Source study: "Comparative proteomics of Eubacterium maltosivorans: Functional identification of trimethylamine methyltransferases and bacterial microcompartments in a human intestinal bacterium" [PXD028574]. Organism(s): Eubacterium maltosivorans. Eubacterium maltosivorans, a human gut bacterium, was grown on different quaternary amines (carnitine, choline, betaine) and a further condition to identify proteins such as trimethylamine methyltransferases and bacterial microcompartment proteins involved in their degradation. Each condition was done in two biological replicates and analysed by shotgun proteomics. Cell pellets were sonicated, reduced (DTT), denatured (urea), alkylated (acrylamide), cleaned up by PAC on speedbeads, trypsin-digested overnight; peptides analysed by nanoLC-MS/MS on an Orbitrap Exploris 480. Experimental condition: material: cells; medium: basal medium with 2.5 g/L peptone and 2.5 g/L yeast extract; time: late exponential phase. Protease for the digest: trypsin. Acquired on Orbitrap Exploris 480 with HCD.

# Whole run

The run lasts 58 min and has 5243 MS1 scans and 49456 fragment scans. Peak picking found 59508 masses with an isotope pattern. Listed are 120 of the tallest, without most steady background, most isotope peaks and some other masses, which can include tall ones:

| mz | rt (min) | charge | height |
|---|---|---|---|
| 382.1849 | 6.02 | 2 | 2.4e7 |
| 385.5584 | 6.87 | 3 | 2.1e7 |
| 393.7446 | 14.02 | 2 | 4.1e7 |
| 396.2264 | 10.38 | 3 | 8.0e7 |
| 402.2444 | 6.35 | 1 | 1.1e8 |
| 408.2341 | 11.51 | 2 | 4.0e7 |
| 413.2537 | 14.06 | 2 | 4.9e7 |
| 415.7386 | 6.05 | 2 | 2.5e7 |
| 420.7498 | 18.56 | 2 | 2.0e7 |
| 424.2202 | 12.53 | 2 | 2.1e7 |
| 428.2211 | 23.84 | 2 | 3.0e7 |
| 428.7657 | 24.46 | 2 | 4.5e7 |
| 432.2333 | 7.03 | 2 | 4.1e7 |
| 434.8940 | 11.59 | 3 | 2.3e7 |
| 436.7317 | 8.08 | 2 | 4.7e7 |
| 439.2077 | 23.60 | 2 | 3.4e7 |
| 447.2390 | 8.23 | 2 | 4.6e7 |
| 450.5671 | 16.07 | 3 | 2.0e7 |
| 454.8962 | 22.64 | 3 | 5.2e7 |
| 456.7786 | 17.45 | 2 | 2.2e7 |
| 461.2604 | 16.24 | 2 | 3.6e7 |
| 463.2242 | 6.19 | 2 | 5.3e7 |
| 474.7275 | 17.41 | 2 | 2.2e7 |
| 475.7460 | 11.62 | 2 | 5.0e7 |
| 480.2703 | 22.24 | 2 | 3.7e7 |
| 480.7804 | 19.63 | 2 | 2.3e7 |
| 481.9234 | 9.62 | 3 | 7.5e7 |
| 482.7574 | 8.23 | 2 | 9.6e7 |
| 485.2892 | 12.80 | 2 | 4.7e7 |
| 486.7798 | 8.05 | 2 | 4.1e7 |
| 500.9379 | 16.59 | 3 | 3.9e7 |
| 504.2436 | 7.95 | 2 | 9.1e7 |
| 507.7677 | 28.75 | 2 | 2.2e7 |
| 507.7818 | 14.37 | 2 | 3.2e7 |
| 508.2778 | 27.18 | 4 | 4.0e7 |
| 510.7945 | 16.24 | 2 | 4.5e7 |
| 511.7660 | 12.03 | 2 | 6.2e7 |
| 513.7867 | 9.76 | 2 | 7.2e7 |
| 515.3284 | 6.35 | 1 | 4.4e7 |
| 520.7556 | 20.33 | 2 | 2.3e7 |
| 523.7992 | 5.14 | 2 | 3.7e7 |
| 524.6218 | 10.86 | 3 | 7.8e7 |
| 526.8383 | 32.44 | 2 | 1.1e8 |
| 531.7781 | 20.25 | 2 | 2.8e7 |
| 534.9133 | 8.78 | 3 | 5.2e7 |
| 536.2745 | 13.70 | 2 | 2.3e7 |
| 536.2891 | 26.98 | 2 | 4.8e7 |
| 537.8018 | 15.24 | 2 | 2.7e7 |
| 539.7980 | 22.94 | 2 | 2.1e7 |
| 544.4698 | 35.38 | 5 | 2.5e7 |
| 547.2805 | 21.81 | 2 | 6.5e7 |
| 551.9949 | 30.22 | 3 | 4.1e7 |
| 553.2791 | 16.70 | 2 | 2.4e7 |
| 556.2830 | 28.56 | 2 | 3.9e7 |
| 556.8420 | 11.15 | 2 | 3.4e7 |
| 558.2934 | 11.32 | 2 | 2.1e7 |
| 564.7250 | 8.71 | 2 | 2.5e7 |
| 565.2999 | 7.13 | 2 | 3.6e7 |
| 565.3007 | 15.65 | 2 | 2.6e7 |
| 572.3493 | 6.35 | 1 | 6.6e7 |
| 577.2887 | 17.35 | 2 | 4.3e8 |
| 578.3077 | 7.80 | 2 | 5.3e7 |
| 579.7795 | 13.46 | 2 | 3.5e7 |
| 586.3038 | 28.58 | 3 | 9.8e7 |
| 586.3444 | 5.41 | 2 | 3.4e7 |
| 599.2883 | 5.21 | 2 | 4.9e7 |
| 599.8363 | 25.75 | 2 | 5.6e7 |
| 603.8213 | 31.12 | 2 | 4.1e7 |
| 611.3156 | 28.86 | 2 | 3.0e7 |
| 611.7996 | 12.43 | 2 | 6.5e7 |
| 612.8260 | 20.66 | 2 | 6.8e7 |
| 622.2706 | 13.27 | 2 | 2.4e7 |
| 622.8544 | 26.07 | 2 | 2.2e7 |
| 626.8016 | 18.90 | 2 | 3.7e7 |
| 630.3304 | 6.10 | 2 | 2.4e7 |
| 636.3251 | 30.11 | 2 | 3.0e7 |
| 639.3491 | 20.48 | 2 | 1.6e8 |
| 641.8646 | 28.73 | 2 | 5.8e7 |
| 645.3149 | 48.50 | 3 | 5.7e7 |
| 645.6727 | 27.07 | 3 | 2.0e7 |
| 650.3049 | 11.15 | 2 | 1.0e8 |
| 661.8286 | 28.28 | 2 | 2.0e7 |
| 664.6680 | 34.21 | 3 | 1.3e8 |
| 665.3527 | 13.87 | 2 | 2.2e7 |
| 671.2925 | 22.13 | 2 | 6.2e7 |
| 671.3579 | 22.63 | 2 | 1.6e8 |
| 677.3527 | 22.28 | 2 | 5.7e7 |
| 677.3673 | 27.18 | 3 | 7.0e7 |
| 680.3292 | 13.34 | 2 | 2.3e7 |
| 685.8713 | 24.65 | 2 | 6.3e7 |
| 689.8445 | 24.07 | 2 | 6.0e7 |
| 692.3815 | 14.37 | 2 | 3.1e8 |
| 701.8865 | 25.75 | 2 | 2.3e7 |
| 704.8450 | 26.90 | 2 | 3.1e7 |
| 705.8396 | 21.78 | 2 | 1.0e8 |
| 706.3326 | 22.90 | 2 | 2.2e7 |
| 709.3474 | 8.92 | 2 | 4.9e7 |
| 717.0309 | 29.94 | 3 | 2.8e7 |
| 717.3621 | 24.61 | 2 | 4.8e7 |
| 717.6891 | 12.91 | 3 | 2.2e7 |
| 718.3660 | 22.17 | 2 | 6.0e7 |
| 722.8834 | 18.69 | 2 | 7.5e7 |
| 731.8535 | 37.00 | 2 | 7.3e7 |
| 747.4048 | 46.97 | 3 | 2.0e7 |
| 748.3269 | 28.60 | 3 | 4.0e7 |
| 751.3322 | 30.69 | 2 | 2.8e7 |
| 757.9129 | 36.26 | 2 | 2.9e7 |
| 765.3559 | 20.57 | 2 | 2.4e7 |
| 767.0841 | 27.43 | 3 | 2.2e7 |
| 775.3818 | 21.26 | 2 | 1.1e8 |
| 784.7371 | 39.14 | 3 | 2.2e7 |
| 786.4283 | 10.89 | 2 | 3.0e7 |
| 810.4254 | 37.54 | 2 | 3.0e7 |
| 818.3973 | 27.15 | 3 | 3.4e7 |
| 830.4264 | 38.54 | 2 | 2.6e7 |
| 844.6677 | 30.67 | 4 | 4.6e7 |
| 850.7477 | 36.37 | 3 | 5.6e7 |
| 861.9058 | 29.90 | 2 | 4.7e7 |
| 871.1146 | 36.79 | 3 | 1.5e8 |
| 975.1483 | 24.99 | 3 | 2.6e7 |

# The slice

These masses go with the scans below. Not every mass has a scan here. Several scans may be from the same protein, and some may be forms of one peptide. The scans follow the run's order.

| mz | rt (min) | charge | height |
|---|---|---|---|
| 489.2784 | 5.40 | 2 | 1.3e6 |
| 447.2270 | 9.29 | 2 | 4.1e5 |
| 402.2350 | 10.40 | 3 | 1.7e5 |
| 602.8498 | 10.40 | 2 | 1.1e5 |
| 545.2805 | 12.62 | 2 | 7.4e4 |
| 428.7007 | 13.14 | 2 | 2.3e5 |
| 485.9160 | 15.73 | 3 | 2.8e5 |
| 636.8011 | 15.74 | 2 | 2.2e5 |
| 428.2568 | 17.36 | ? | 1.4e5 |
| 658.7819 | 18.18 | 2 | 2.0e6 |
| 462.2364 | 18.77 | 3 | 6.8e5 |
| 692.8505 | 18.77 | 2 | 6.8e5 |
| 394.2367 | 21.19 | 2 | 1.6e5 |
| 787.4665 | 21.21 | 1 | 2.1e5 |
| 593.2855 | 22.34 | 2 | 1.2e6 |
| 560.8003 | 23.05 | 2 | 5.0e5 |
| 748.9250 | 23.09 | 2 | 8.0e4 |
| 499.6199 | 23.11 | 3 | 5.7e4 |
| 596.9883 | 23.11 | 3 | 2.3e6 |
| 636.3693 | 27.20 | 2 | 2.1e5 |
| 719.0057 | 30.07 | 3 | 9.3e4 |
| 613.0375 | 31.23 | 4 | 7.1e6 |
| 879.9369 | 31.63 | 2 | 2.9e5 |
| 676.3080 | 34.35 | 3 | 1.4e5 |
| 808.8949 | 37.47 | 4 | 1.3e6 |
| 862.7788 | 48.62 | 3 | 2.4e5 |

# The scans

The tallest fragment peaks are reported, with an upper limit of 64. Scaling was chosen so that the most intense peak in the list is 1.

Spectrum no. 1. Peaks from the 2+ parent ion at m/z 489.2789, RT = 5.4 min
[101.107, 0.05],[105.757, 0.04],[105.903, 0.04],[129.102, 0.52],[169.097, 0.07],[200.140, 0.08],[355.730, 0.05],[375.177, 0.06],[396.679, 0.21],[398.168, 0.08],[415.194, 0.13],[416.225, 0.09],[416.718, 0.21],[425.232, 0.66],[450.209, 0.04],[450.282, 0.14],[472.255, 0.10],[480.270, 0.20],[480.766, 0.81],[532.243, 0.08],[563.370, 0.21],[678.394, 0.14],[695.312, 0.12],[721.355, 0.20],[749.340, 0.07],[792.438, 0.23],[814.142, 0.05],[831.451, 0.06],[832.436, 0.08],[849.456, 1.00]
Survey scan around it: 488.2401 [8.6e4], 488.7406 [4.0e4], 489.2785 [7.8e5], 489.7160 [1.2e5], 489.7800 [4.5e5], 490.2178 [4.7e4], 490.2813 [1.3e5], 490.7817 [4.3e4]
Top candidate: KGNDIFRK [high, 99%]
Source protein: short-chain-enoyl-CoA hydratase (CPZ25_015200, A0A4P9CAJ7)
Identified fragments:
450.282	y3
563.370	y4
678.394	y5
792.438	y6
849.456	y7
425.232	y7 2+
415.194	b4
831.451	b7
416.225	b7 2+
129.102	y1-H2O
832.436	y7-NH3
416.718	y7-NH3 2+
169.097	b2-NH3
398.168	b4-NH3
101.107	a1
480.270	precursor-H2O 2+
480.766	precursor-NH3 2+

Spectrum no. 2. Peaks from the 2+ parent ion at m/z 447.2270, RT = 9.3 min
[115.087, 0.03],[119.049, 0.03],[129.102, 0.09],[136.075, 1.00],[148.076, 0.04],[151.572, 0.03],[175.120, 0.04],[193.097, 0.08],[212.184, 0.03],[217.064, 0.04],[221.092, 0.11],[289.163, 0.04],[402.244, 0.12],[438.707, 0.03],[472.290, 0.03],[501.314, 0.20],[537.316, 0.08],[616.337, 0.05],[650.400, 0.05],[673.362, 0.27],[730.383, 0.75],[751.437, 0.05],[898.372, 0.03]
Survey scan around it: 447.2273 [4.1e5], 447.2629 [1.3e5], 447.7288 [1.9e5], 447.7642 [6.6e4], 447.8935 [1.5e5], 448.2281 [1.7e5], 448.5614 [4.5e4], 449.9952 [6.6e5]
Top candidate: YGGDVINR [high, 99%]
Source protein: DUF4445 domain-containing protein (CPZ25_018680, A0A4P9CCF3)
Identified fragments:
175.120	y1
289.163	y2
402.244	y3
501.314	y4
616.337	y5
673.362	y6
730.383	y7
221.092	b2
193.097	a2
438.707	precursor-NH3 2+
136.075	Y immonium

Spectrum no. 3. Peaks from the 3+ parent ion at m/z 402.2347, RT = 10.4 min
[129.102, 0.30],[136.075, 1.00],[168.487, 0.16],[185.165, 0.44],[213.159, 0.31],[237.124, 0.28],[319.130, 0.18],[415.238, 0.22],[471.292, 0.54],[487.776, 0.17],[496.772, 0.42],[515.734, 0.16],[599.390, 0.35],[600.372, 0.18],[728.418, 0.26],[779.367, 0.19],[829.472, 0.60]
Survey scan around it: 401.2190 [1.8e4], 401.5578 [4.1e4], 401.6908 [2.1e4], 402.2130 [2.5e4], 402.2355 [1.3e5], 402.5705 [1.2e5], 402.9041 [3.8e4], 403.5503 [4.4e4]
Top candidate: IVYTEKPGGLK [high, 99%]
Source protein: DUF4445 domain-containing protein (CPZ25_018680, A0A4P9CCF3)
Identified fragments:
471.292	y5
599.390	y6
728.418	y7
829.472	y8
415.238	y8 2+
496.772	y9 2+
213.159	b2
129.102	y1-H2O
487.776	y9-H2O 2+
185.165	a2
136.075	Y immonium

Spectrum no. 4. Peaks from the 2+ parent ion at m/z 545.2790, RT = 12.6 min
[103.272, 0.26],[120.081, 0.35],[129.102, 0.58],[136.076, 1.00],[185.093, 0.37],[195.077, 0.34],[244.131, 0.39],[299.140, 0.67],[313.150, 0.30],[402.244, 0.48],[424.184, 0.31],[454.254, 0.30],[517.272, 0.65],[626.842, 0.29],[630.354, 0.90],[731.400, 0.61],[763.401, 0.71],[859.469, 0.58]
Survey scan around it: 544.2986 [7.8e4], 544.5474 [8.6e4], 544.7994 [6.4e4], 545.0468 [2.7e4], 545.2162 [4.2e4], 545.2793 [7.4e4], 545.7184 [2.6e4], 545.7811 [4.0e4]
Top candidate: ETGATLDINR [high, 99%]
Source protein: Methionine gamma-lyase family protein (CPZ25_005445, A0A4P9C670)
Identified fragments:
402.244	y3
517.272	y4
630.354	y5
731.400	y6

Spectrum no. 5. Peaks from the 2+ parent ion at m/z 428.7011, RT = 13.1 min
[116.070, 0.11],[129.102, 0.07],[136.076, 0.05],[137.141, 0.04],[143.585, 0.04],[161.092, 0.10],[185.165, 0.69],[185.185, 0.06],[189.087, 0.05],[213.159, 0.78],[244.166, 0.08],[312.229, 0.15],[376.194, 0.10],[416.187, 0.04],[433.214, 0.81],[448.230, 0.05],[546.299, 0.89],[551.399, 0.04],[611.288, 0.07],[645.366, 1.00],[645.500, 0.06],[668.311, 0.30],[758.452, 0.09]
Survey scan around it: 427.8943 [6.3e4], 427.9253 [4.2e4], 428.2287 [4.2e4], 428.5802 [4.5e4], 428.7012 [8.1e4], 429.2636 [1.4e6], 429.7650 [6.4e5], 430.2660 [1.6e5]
Top candidate: STGYSWR [medium, 70%]; else another sequence or form [very low, 30%]
Source protein: Methionine gamma-lyase family protein (CPZ25_005445, A0A4P9C670), if the peptide is right
Identified fragments:
448.230	y3
611.288	y4
668.311	y5
189.087	b2
161.092	a2
136.076	Y immonium

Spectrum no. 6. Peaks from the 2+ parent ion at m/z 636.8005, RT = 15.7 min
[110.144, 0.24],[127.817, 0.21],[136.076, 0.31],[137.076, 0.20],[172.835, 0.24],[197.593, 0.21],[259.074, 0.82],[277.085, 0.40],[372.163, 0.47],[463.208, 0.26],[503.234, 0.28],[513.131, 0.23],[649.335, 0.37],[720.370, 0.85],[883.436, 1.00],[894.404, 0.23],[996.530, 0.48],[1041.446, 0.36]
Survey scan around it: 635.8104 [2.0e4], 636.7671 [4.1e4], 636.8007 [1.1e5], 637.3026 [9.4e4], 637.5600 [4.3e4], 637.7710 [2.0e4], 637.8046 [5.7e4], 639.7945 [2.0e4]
Top candidate: EM[Oxidation]LYACTNIKA [fairly high, 90%]
Source protein: short-chain-enoyl-CoA hydratase (CPZ25_015200, A0A4P9CAJ7)
Identified fragments:
649.335	y6
720.370	y7
883.436	y8
996.530	y9
277.085	b2
259.074	b2-H2O
372.163	b3-H2O
136.076	Y immonium

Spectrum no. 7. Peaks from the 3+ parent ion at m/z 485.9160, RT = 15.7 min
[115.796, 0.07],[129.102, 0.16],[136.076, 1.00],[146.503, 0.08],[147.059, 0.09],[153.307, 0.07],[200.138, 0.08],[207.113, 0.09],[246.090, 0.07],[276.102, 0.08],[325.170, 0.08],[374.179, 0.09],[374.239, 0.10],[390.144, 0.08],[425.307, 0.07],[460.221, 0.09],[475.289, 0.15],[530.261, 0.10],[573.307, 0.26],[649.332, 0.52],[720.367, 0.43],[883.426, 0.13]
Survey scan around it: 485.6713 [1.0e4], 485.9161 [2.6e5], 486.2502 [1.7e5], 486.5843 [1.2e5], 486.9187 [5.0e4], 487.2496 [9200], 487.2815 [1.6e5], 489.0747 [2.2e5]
Top candidate: AKEMLYAC[Propionamide]TNIK [fairly high, 90%]
Source protein: short-chain-enoyl-CoA hydratase (CPZ25_015200, A0A4P9CAJ7)
Identified fragments:
374.239	y3
475.289	y4
649.332	y5
325.170	y5 2+
720.367	y6
883.426	y7
200.138	b2
460.221	b4
573.307	b5
129.102	y1-H2O
246.090	internal AC[Propionamide]
276.102	internal C[Propionamide]T
390.144	internal C[Propionamide]TN
136.076	Y immonium

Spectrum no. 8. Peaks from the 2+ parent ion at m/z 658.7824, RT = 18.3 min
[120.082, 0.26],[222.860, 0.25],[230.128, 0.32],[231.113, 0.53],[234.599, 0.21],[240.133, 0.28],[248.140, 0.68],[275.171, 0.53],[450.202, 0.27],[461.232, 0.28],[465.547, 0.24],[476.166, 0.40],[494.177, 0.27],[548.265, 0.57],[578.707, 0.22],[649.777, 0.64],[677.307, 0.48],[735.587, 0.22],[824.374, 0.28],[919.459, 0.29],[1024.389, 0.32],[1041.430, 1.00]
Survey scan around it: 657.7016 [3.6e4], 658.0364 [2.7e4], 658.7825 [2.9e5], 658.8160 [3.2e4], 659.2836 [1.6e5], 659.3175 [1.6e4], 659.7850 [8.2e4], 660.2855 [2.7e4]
Top candidate: QFGGCFESADQK [high, 99%]
Source protein: short-chain-enoyl-CoA hydratase (CPZ25_015200, A0A4P9CAJ7)
Identified fragments:
275.171	y2
461.232	y4
548.265	y5
677.307	y6
824.374	y7
1041.430	y10
1024.389	b10-H2O
248.140	a2
649.777	precursor-H2O 2+
120.082	F immonium

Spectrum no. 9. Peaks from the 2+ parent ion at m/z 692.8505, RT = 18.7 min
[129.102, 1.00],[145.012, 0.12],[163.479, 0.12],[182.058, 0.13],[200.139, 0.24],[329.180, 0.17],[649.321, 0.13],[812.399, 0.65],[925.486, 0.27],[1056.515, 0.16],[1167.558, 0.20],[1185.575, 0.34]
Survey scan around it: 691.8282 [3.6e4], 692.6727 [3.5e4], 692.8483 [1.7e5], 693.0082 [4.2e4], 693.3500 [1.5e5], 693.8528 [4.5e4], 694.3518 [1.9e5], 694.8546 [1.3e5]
Relative to scan 7, this peptide measures about 71.04 Da lighter. The peaks in common include that scan's b2. Moved by the same mass: that scan's y6 to 649.321, y7 to 812.399.
Top candidate: AKEMLYACTNIK [fairly high, 90%]
Source protein: short-chain-enoyl-CoA hydratase (CPZ25_015200, A0A4P9CAJ7)
Identified fragments:
649.321	y6
812.399	y7
925.486	y8
1056.515	y9
1185.575	y10
200.139	b2
329.180	b3
129.102	y1-H2O
1167.558	y10-H2O

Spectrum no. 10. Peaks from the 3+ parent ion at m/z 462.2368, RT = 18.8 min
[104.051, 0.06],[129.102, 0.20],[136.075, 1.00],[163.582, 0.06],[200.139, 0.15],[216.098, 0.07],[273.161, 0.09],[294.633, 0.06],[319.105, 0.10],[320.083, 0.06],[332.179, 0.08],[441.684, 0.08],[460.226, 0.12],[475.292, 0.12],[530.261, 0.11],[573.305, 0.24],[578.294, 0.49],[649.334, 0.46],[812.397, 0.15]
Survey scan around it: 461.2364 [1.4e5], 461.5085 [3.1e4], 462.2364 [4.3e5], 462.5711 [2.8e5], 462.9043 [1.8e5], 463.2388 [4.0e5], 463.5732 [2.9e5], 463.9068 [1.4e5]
The same neutral mass as scan 9, in a different charge state and at about the same time. Recurring here: scan 9's b2, y6 and y7.
Top candidate: AKEMLYACTNIK [high, 99%]
Source protein: short-chain-enoyl-CoA hydratase (CPZ25_015200, A0A4P9CAJ7)
Identified fragments:
475.292	y4
578.294	y5
649.334	y6
812.397	y7
200.139	b2
460.226	b4
573.305	b5
129.102	y1-H2O
216.098	internal TN
319.105	internal CTN
104.051	M immonium
136.075	Y immonium

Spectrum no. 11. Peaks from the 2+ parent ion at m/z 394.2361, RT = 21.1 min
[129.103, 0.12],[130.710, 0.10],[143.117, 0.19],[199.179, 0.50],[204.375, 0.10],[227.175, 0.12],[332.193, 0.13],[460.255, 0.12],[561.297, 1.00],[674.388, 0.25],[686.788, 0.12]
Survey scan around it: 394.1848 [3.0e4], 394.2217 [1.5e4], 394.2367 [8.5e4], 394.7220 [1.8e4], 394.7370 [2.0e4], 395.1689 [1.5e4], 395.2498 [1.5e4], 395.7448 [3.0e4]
Top candidate: IITGAGQK [high, 99%]
Source protein: short-chain-enoyl-CoA hydratase (CPZ25_015200, A0A4P9CAJ7)
Identified fragments:
332.193	y3
460.255	y5
561.297	y6
674.388	y7
227.175	b2
129.103	y1-H2O
199.179	a2

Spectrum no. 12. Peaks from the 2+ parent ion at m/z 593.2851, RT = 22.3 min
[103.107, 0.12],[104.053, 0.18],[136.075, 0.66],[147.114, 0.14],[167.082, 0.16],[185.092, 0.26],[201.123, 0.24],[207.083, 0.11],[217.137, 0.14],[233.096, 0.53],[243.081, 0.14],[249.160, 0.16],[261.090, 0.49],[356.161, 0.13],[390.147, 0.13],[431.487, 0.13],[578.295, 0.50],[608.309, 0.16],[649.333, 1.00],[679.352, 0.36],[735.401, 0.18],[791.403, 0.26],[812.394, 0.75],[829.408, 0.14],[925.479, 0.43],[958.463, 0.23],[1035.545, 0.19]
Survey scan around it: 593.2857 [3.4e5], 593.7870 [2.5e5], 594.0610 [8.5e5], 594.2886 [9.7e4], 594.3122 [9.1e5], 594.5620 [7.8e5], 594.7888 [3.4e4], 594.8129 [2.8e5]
Against scan 9, this peptide measures about 199.13 Da lighter. Shared peaks include scan 9's y6, y7 and y8.
Top candidate: EMLYACTNIK [high, 99%]
Source protein: short-chain-enoyl-CoA hydratase (CPZ25_015200, A0A4P9CAJ7)
Identified fragments:
147.114	y1
578.295	y5
649.333	y6
812.394	y7
925.479	y8
261.090	b2
243.081	b2-H2O
356.161	b3-H2O
233.096	a2
104.053	M immonium
136.075	Y immonium

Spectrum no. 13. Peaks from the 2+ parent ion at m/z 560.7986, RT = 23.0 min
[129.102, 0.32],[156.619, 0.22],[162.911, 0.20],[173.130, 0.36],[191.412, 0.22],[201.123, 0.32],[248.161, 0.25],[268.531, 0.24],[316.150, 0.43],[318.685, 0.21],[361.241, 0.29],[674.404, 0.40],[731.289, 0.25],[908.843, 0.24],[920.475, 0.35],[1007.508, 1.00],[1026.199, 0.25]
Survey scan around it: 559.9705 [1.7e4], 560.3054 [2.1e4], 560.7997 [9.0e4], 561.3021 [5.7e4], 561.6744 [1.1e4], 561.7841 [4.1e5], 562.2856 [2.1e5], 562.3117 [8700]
Top candidate: ISDMAEIITK [high, 99%]
Source protein: Methionine gamma-lyase family protein (CPZ25_005445, A0A4P9C670)
Identified fragments:
248.161	y2
361.241	y3
674.404	y6
920.475	y8
1007.508	y9
201.123	b2
316.150	b3
129.102	y1-H2O
173.130	a2

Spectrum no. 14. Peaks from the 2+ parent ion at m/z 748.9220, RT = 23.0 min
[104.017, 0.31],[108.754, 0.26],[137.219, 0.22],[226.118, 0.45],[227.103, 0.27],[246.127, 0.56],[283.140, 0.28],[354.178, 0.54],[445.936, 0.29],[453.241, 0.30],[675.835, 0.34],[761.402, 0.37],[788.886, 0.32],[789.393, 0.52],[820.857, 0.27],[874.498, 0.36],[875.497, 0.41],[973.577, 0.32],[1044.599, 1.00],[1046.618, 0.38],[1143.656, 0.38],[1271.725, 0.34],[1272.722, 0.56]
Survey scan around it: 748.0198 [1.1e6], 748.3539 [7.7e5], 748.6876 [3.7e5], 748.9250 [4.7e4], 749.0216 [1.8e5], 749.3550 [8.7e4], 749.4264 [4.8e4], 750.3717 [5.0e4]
Top candidate: PQGAVAVITIDREK [high, 99%]
Source protein: short-chain-enoyl-CoA hydratase (CPZ25_015200, A0A4P9CAJ7)
Identified fragments:
761.402	y6
874.498	y7
973.577	y8
1044.599	y9
1143.656	y10
1271.725	y12
226.118	b2
283.140	b3
354.178	b4
453.241	b5

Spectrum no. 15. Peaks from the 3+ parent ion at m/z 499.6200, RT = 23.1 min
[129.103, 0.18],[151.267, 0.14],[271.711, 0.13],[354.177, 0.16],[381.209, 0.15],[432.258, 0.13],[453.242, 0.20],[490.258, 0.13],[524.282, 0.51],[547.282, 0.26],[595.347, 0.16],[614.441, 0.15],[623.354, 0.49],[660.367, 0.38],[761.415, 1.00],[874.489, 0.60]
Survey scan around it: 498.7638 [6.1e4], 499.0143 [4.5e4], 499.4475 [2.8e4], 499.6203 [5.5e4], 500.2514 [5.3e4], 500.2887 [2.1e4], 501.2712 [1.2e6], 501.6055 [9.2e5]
The same neutral mass as scan 14, at another charge and at about the same time. The peaks in common include scan 14's b4, b5, y6 and y7.
Top candidate: PQGAVAVITIDREK [high, 99%]
Source protein: short-chain-enoyl-CoA hydratase (CPZ25_015200, A0A4P9CAJ7)
Identified fragments:
432.258	y3
547.282	y4
660.367	y5
761.415	y6
381.209	y6 2+
874.489	y7
354.177	b4
453.242	b5
524.282	b6
623.354	b7
129.103	y1-H2O

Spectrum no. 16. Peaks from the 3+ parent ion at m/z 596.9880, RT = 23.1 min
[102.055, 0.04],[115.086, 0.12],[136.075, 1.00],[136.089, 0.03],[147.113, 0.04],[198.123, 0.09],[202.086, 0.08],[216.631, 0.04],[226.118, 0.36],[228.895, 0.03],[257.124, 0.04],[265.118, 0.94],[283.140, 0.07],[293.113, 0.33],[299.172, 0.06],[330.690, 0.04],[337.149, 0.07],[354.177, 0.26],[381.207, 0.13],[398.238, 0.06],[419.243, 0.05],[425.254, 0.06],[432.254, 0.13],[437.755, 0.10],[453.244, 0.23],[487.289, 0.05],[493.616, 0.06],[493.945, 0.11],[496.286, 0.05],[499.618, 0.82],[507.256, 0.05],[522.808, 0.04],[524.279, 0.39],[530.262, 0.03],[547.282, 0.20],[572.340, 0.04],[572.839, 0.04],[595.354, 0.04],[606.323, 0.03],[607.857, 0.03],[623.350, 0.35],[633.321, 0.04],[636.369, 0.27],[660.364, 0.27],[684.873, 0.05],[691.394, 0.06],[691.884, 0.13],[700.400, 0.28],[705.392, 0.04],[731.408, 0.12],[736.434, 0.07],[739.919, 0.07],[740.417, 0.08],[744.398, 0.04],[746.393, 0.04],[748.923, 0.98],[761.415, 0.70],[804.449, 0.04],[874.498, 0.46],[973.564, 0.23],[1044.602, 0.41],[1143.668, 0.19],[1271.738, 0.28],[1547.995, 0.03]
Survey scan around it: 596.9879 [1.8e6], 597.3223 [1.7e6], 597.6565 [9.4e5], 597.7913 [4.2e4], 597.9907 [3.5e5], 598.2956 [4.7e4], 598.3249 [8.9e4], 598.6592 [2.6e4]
Against scan 15, this peptide measures about 292.10 Da heavier. The two peak together, so the shorter may have broken off the longer in the ion source. Shared peaks include that scan's y3, y4, y5, y6, y6 2+ and y7.
Top candidate: YEPQGAVAVITIDREK [high, 99%]
Source protein: short-chain-enoyl-CoA hydratase (CPZ25_015200, A0A4P9CAJ7)
Identified fragments:
147.113	y1
432.254	y3
216.631	y3 2+
547.282	y4
660.364	y5
330.690	y5 2+
761.415	y6
381.207	y6 2+
874.498	y7
437.755	y7 2+
973.564	y8
487.289	y8 2+
1044.602	y9
522.808	y9 2+
1143.668	y10
572.340	y10 2+
607.857	y11 2+
1271.738	y12
636.369	y12 2+
700.400	y13 2+
748.923	y14 2+
499.618	y14 3+
293.113	b2
530.262	y4-NH3
744.398	y6-NH3
691.394	y13-H2O 2+
691.884	y13-NH3 2+
739.919	y14-H2O 2+
740.417	y14-NH3 2+
804.449	y15-H2O 2+
265.118	a2
198.123	internal PQ-CO
226.118	internal PQ
257.124	internal QGA
283.140	internal PQG
299.172	internal GAVA
354.177	internal PQGA
453.244	internal PQGAV
524.279	internal PQGAVA
102.055	E immonium
136.075	Y immonium
572.839	y10 2+ isotope

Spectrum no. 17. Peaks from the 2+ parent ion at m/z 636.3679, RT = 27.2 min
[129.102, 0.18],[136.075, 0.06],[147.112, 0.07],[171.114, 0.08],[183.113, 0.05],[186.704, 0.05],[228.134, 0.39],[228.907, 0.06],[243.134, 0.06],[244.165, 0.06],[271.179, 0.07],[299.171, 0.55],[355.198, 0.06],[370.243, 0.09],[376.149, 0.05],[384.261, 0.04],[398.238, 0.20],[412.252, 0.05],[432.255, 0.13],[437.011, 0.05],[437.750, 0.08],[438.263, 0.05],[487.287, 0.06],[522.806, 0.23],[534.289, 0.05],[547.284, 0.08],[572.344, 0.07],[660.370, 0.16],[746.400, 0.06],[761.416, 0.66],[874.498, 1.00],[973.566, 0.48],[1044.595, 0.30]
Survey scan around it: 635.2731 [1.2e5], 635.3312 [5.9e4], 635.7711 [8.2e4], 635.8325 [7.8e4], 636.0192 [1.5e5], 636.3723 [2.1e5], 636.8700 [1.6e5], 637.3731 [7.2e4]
Against scan 14, the neutral mass is about 225.11 Da lighter. Recurring here: scan 14's y6, y7, y8 and y9. Shifted by that mass: that scan's b5 to 228.134 (b3 here).
Top candidate: GAVAVITIDREK [high, 99%]
Source protein: short-chain-enoyl-CoA hydratase (CPZ25_015200, A0A4P9CAJ7)
Identified fragments:
147.112	y1
432.255	y3
547.284	y4
660.370	y5
761.416	y6
874.498	y7
437.750	y7 2+
973.566	y8
487.287	y8 2+
1044.595	y9
522.806	y9 2+
572.344	y10 2+
228.134	b3
299.171	b4
398.238	b5
129.102	y1-H2O
370.243	a5
171.114	internal AV

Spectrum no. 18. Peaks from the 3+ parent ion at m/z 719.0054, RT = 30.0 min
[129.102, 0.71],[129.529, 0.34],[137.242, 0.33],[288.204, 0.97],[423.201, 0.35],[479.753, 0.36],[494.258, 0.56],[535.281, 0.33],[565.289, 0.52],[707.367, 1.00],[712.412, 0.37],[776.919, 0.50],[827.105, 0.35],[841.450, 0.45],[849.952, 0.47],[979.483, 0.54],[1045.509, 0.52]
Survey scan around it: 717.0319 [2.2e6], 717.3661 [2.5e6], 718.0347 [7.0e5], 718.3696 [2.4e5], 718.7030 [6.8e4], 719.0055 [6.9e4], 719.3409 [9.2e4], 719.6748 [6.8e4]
Top candidate: KAINDGLEM[Oxidation]GMDDAIAFEAK [medium, 80%]; else KAINDGLEMGM[Oxidation]DDAIAFEAK [very low, 10%]
Source protein: short-chain-enoyl-CoA hydratase (CPZ25_015200, A0A4P9CAJ7)
Identified fragments, taking the likeliest candidate:
494.258	y4
565.289	y5
979.483	y9
712.412	b7
841.450	b8
1045.509	b10
129.102	y1-H2O

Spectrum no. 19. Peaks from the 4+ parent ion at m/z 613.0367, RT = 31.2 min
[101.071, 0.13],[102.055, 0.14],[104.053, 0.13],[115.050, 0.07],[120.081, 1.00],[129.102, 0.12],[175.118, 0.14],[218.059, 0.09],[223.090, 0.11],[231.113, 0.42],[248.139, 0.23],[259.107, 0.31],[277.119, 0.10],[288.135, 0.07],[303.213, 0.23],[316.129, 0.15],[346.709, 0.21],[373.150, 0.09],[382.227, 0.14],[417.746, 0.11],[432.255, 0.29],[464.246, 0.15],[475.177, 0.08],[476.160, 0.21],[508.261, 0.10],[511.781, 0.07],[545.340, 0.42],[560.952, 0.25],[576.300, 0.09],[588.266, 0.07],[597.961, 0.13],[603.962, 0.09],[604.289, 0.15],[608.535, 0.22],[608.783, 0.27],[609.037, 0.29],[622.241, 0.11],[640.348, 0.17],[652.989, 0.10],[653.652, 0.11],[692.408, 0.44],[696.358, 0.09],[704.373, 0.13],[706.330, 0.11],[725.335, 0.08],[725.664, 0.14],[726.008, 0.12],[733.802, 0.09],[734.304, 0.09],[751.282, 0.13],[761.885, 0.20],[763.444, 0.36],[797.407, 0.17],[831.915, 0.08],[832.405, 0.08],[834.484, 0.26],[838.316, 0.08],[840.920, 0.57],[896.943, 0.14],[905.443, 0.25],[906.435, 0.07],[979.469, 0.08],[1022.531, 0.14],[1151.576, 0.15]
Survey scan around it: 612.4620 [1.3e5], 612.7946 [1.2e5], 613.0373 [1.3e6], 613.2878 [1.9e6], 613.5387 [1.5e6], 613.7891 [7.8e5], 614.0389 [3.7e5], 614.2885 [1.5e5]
Top candidate: QFGGCFESADQKEGMAAFLEKR [high, 99%]
Source protein: short-chain-enoyl-CoA hydratase (CPZ25_015200, A0A4P9CAJ7)
Identified fragments:
175.118	y1
303.213	y2
432.255	y3
545.340	y4
692.408	y5
346.709	y5 2+
763.444	y6
382.227	y6 2+
834.484	y7
417.746	y7 2+
1022.531	y9
511.781	y9 2+
1151.576	y10
576.300	y10 2+
640.348	y11 2+
704.373	y12 2+
761.885	y13 2+
508.261	y13 3+
797.407	y14 2+
840.920	y15 2+
560.952	y15 3+
905.443	y16 2+
603.962	y16 3+
652.989	y17 3+
706.330	y19 3+
725.335	y20 3+
831.915	y15-H2O 2+
832.405	y15-NH3 2+
896.943	y16-NH3 2+
259.107	b2-NH3
316.129	b3-NH3
373.150	b4-NH3
475.177	b5-H2O
476.160	b5-NH3
622.241	b6-H2O
751.282	b7-H2O
838.316	b8-H2O
733.802	b14-H2O 2+
734.304	b14-NH3 2+
101.071	a1
248.139	a2
608.535	precursor-H2O 4+
608.783	precursor-NH3 4+
115.050	internal GG
218.059	internal GGC
277.119	internal FE
102.055	E immonium
104.053	M immonium
120.081	F immonium
609.037	precursor-NH3 4+ isotope
725.664	y20 3+ isotope

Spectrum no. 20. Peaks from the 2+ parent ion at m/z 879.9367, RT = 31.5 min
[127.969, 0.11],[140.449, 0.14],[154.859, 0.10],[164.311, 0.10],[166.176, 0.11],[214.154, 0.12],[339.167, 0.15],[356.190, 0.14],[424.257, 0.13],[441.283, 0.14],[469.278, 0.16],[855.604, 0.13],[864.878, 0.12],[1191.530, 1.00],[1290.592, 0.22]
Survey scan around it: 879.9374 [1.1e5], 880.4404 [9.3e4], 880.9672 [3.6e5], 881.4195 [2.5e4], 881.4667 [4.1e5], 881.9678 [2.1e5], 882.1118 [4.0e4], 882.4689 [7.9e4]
Top candidate: QINIVPDFAEAEAEGR [low, 60%]; else another sequence or form [low, 40%]
Source protein: Xaa-His dipeptidase (CPZ25_002065, A0A4P9C6D1), if the peptide is right
Identified fragments:
1191.530	y11
1290.592	y12
356.190	b3
469.278	b4
339.167	b3-NH3
214.154	a2
441.283	a4
424.257	internal NIVP

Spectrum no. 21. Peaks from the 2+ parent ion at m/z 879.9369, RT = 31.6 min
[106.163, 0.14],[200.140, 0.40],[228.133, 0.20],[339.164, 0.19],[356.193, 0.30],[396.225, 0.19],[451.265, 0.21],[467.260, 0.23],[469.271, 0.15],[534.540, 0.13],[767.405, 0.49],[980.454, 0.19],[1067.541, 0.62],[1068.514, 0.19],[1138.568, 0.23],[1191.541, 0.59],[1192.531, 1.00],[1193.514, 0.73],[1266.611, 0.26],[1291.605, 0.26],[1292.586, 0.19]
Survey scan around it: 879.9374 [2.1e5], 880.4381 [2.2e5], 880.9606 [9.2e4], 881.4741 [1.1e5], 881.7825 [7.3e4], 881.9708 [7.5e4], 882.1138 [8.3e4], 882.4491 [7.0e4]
Top candidate: QINIVPDFAEAEAEGR [low, 60%]; else another sequence or form [low, 40%]
Source protein: Xaa-His dipeptidase (CPZ25_002065, A0A4P9C6D1), if the peptide is right
Identified fragments:
1191.541	y11
356.193	b3
469.271	b4
339.164	b3-NH3
451.265	b4-H2O

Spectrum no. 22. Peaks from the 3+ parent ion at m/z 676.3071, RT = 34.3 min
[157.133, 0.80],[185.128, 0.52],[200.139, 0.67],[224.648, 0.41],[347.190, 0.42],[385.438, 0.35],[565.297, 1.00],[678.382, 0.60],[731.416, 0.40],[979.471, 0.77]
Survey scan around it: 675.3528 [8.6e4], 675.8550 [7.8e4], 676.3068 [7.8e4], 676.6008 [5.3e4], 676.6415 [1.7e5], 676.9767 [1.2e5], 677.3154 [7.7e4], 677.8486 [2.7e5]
Top candidate: AINDGLEM[Oxidation]GMDDAIAFEAK [low, 50%]; else AINDGLEMGM[Oxidation]DDAIAFEAK [low, 40%]
Source protein: short-chain-enoyl-CoA hydratase (CPZ25_015200, A0A4P9CAJ7)
Identified fragments, taking the likeliest candidate:
347.190	y3
565.297	y5
678.382	y6
979.471	y9
185.128	b2
200.139	y2-H2O
731.416	y7-H2O
157.133	a2

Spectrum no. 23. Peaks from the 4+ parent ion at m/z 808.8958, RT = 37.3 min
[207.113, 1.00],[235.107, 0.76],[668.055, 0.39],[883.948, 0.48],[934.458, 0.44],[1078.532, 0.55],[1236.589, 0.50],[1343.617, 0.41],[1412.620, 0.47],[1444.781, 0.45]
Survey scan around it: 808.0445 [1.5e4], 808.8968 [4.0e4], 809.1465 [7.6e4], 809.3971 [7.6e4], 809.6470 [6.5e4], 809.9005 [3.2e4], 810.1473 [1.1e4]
Top candidate: SFVAGADIGEMSSLTQAEGEAFGKKGNDIFR [low, 60%]; else another sequence or form [low, 40%]
Source protein: short-chain-enoyl-CoA hydratase (CPZ25_015200, A0A4P9CAJ7), if the peptide is right
Identified fragments:
883.948	y16 2+
934.458	y17 2+
1236.589	y23 2+
235.107	b2
207.113	a2

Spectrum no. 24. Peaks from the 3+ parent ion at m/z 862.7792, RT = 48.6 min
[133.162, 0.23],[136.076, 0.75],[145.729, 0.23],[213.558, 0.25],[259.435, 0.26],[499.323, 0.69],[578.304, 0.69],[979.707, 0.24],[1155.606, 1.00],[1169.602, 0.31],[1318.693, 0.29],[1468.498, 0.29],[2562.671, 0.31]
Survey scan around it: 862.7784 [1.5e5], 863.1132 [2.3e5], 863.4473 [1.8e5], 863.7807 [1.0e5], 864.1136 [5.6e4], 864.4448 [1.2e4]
Top candidate: AADALSWGLVNAVYPADELMPAALK [low, 60%]; else another sequence or form [low, 40%]
Source protein: short-chain-enoyl-CoA hydratase (CPZ25_015200, A0A4P9CAJ7), if the peptide is right
Identified fragments:
499.323	y5
1155.606	y11
578.304	y11 2+
1318.693	y12
1169.602	b12
136.076	Y immonium

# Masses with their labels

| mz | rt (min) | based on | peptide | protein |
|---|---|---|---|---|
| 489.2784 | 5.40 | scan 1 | KGNDIFRK | short-chain-enoyl-CoA hydratase (A0A4P9CAJ7) |
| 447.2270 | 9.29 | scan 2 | YGGDVINR | DUF4445 domain-containing protein (A0A4P9CCF3) |
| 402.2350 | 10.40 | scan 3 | IVYTEKPGGLK | DUF4445 domain-containing protein (A0A4P9CCF3) |
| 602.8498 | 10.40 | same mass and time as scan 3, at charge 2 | IVYTEKPGGLK | DUF4445 domain-containing protein (A0A4P9CCF3) |
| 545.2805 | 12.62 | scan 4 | ETGATLDINR | Methionine gamma-lyase family protein (A0A4P9C670) |
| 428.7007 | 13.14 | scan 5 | STGYSWR (uncertain) | Methionine gamma-lyase family protein (A0A4P9C670), if the peptide is right |
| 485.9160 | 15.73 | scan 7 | AKEMLYAC[Propionamide]TNIK | short-chain-enoyl-CoA hydratase (A0A4P9CAJ7) |
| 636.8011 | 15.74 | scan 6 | EM[Oxidation]LYACTNIKA | short-chain-enoyl-CoA hydratase (A0A4P9CAJ7) |
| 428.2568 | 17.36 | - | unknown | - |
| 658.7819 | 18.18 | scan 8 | QFGGCFESADQK | short-chain-enoyl-CoA hydratase (A0A4P9CAJ7) |
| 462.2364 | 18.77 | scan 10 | AKEMLYACTNIK | short-chain-enoyl-CoA hydratase (A0A4P9CAJ7) |
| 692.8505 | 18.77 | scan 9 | AKEMLYACTNIK | short-chain-enoyl-CoA hydratase (A0A4P9CAJ7) |
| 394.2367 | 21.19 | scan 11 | IITGAGQK | short-chain-enoyl-CoA hydratase (A0A4P9CAJ7) |
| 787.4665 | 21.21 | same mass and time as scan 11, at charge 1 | IITGAGQK | short-chain-enoyl-CoA hydratase (A0A4P9CAJ7) |
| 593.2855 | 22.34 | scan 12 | EMLYACTNIK | short-chain-enoyl-CoA hydratase (A0A4P9CAJ7) |
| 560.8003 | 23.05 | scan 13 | ISDMAEIITK | Methionine gamma-lyase family protein (A0A4P9C670) |
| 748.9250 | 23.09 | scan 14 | PQGAVAVITIDREK | short-chain-enoyl-CoA hydratase (A0A4P9CAJ7) |
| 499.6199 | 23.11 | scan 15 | PQGAVAVITIDREK | short-chain-enoyl-CoA hydratase (A0A4P9CAJ7) |
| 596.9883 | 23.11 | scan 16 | YEPQGAVAVITIDREK | short-chain-enoyl-CoA hydratase (A0A4P9CAJ7) |
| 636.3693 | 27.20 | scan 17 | GAVAVITIDREK | short-chain-enoyl-CoA hydratase (A0A4P9CAJ7) |
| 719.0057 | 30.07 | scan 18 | KAINDGLEM[Oxidation]GMDDAIAFEAK (site uncertain) | short-chain-enoyl-CoA hydratase (A0A4P9CAJ7) |
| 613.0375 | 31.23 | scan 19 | QFGGCFESADQKEGMAAFLEKR | short-chain-enoyl-CoA hydratase (A0A4P9CAJ7) |
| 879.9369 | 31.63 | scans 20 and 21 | QINIVPDFAEAEAEGR (uncertain) | Xaa-His dipeptidase (A0A4P9C6D1), if the peptide is right |
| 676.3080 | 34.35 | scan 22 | AINDGLEM[Oxidation]GMDDAIAFEAK (site uncertain) | short-chain-enoyl-CoA hydratase (A0A4P9CAJ7) |
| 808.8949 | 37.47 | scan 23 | SFVAGADIGEMSSLTQAEGEAFGKKGNDIFR (uncertain) | short-chain-enoyl-CoA hydratase (A0A4P9CAJ7), if the peptide is right |
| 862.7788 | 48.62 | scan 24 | AADALSWGLVNAVYPADELMPAALK (uncertain) | short-chain-enoyl-CoA hydratase (A0A4P9CAJ7), if the peptide is right |

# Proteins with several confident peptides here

- Scans 1, 6, 7, 8, 9, 10, 11, 12, 14, 15, 16, 17, 18, 19 and 22: 12 peptides of short-chain-enoyl-CoA hydratase (CPZ25_015200, A0A4P9CAJ7). These scans cover residues 6-21, 50-57, 82-89, 155-167 and 209-250 of its 258 residues. Scans 23 and 24 may belong here too.
- Scans 2 and 3: 2 peptides of DUF4445 domain-containing protein (CPZ25_018680, A0A4P9CCF3). These scans cover residues 251-269 of its 641 residues.
- Scans 4 and 13: 2 peptides of Methionine gamma-lyase family protein (CPZ25_005445, A0A4P9C670). These scans cover residues 199-208 and 282-291 of its 440 residues. Scan 5 may belong here too.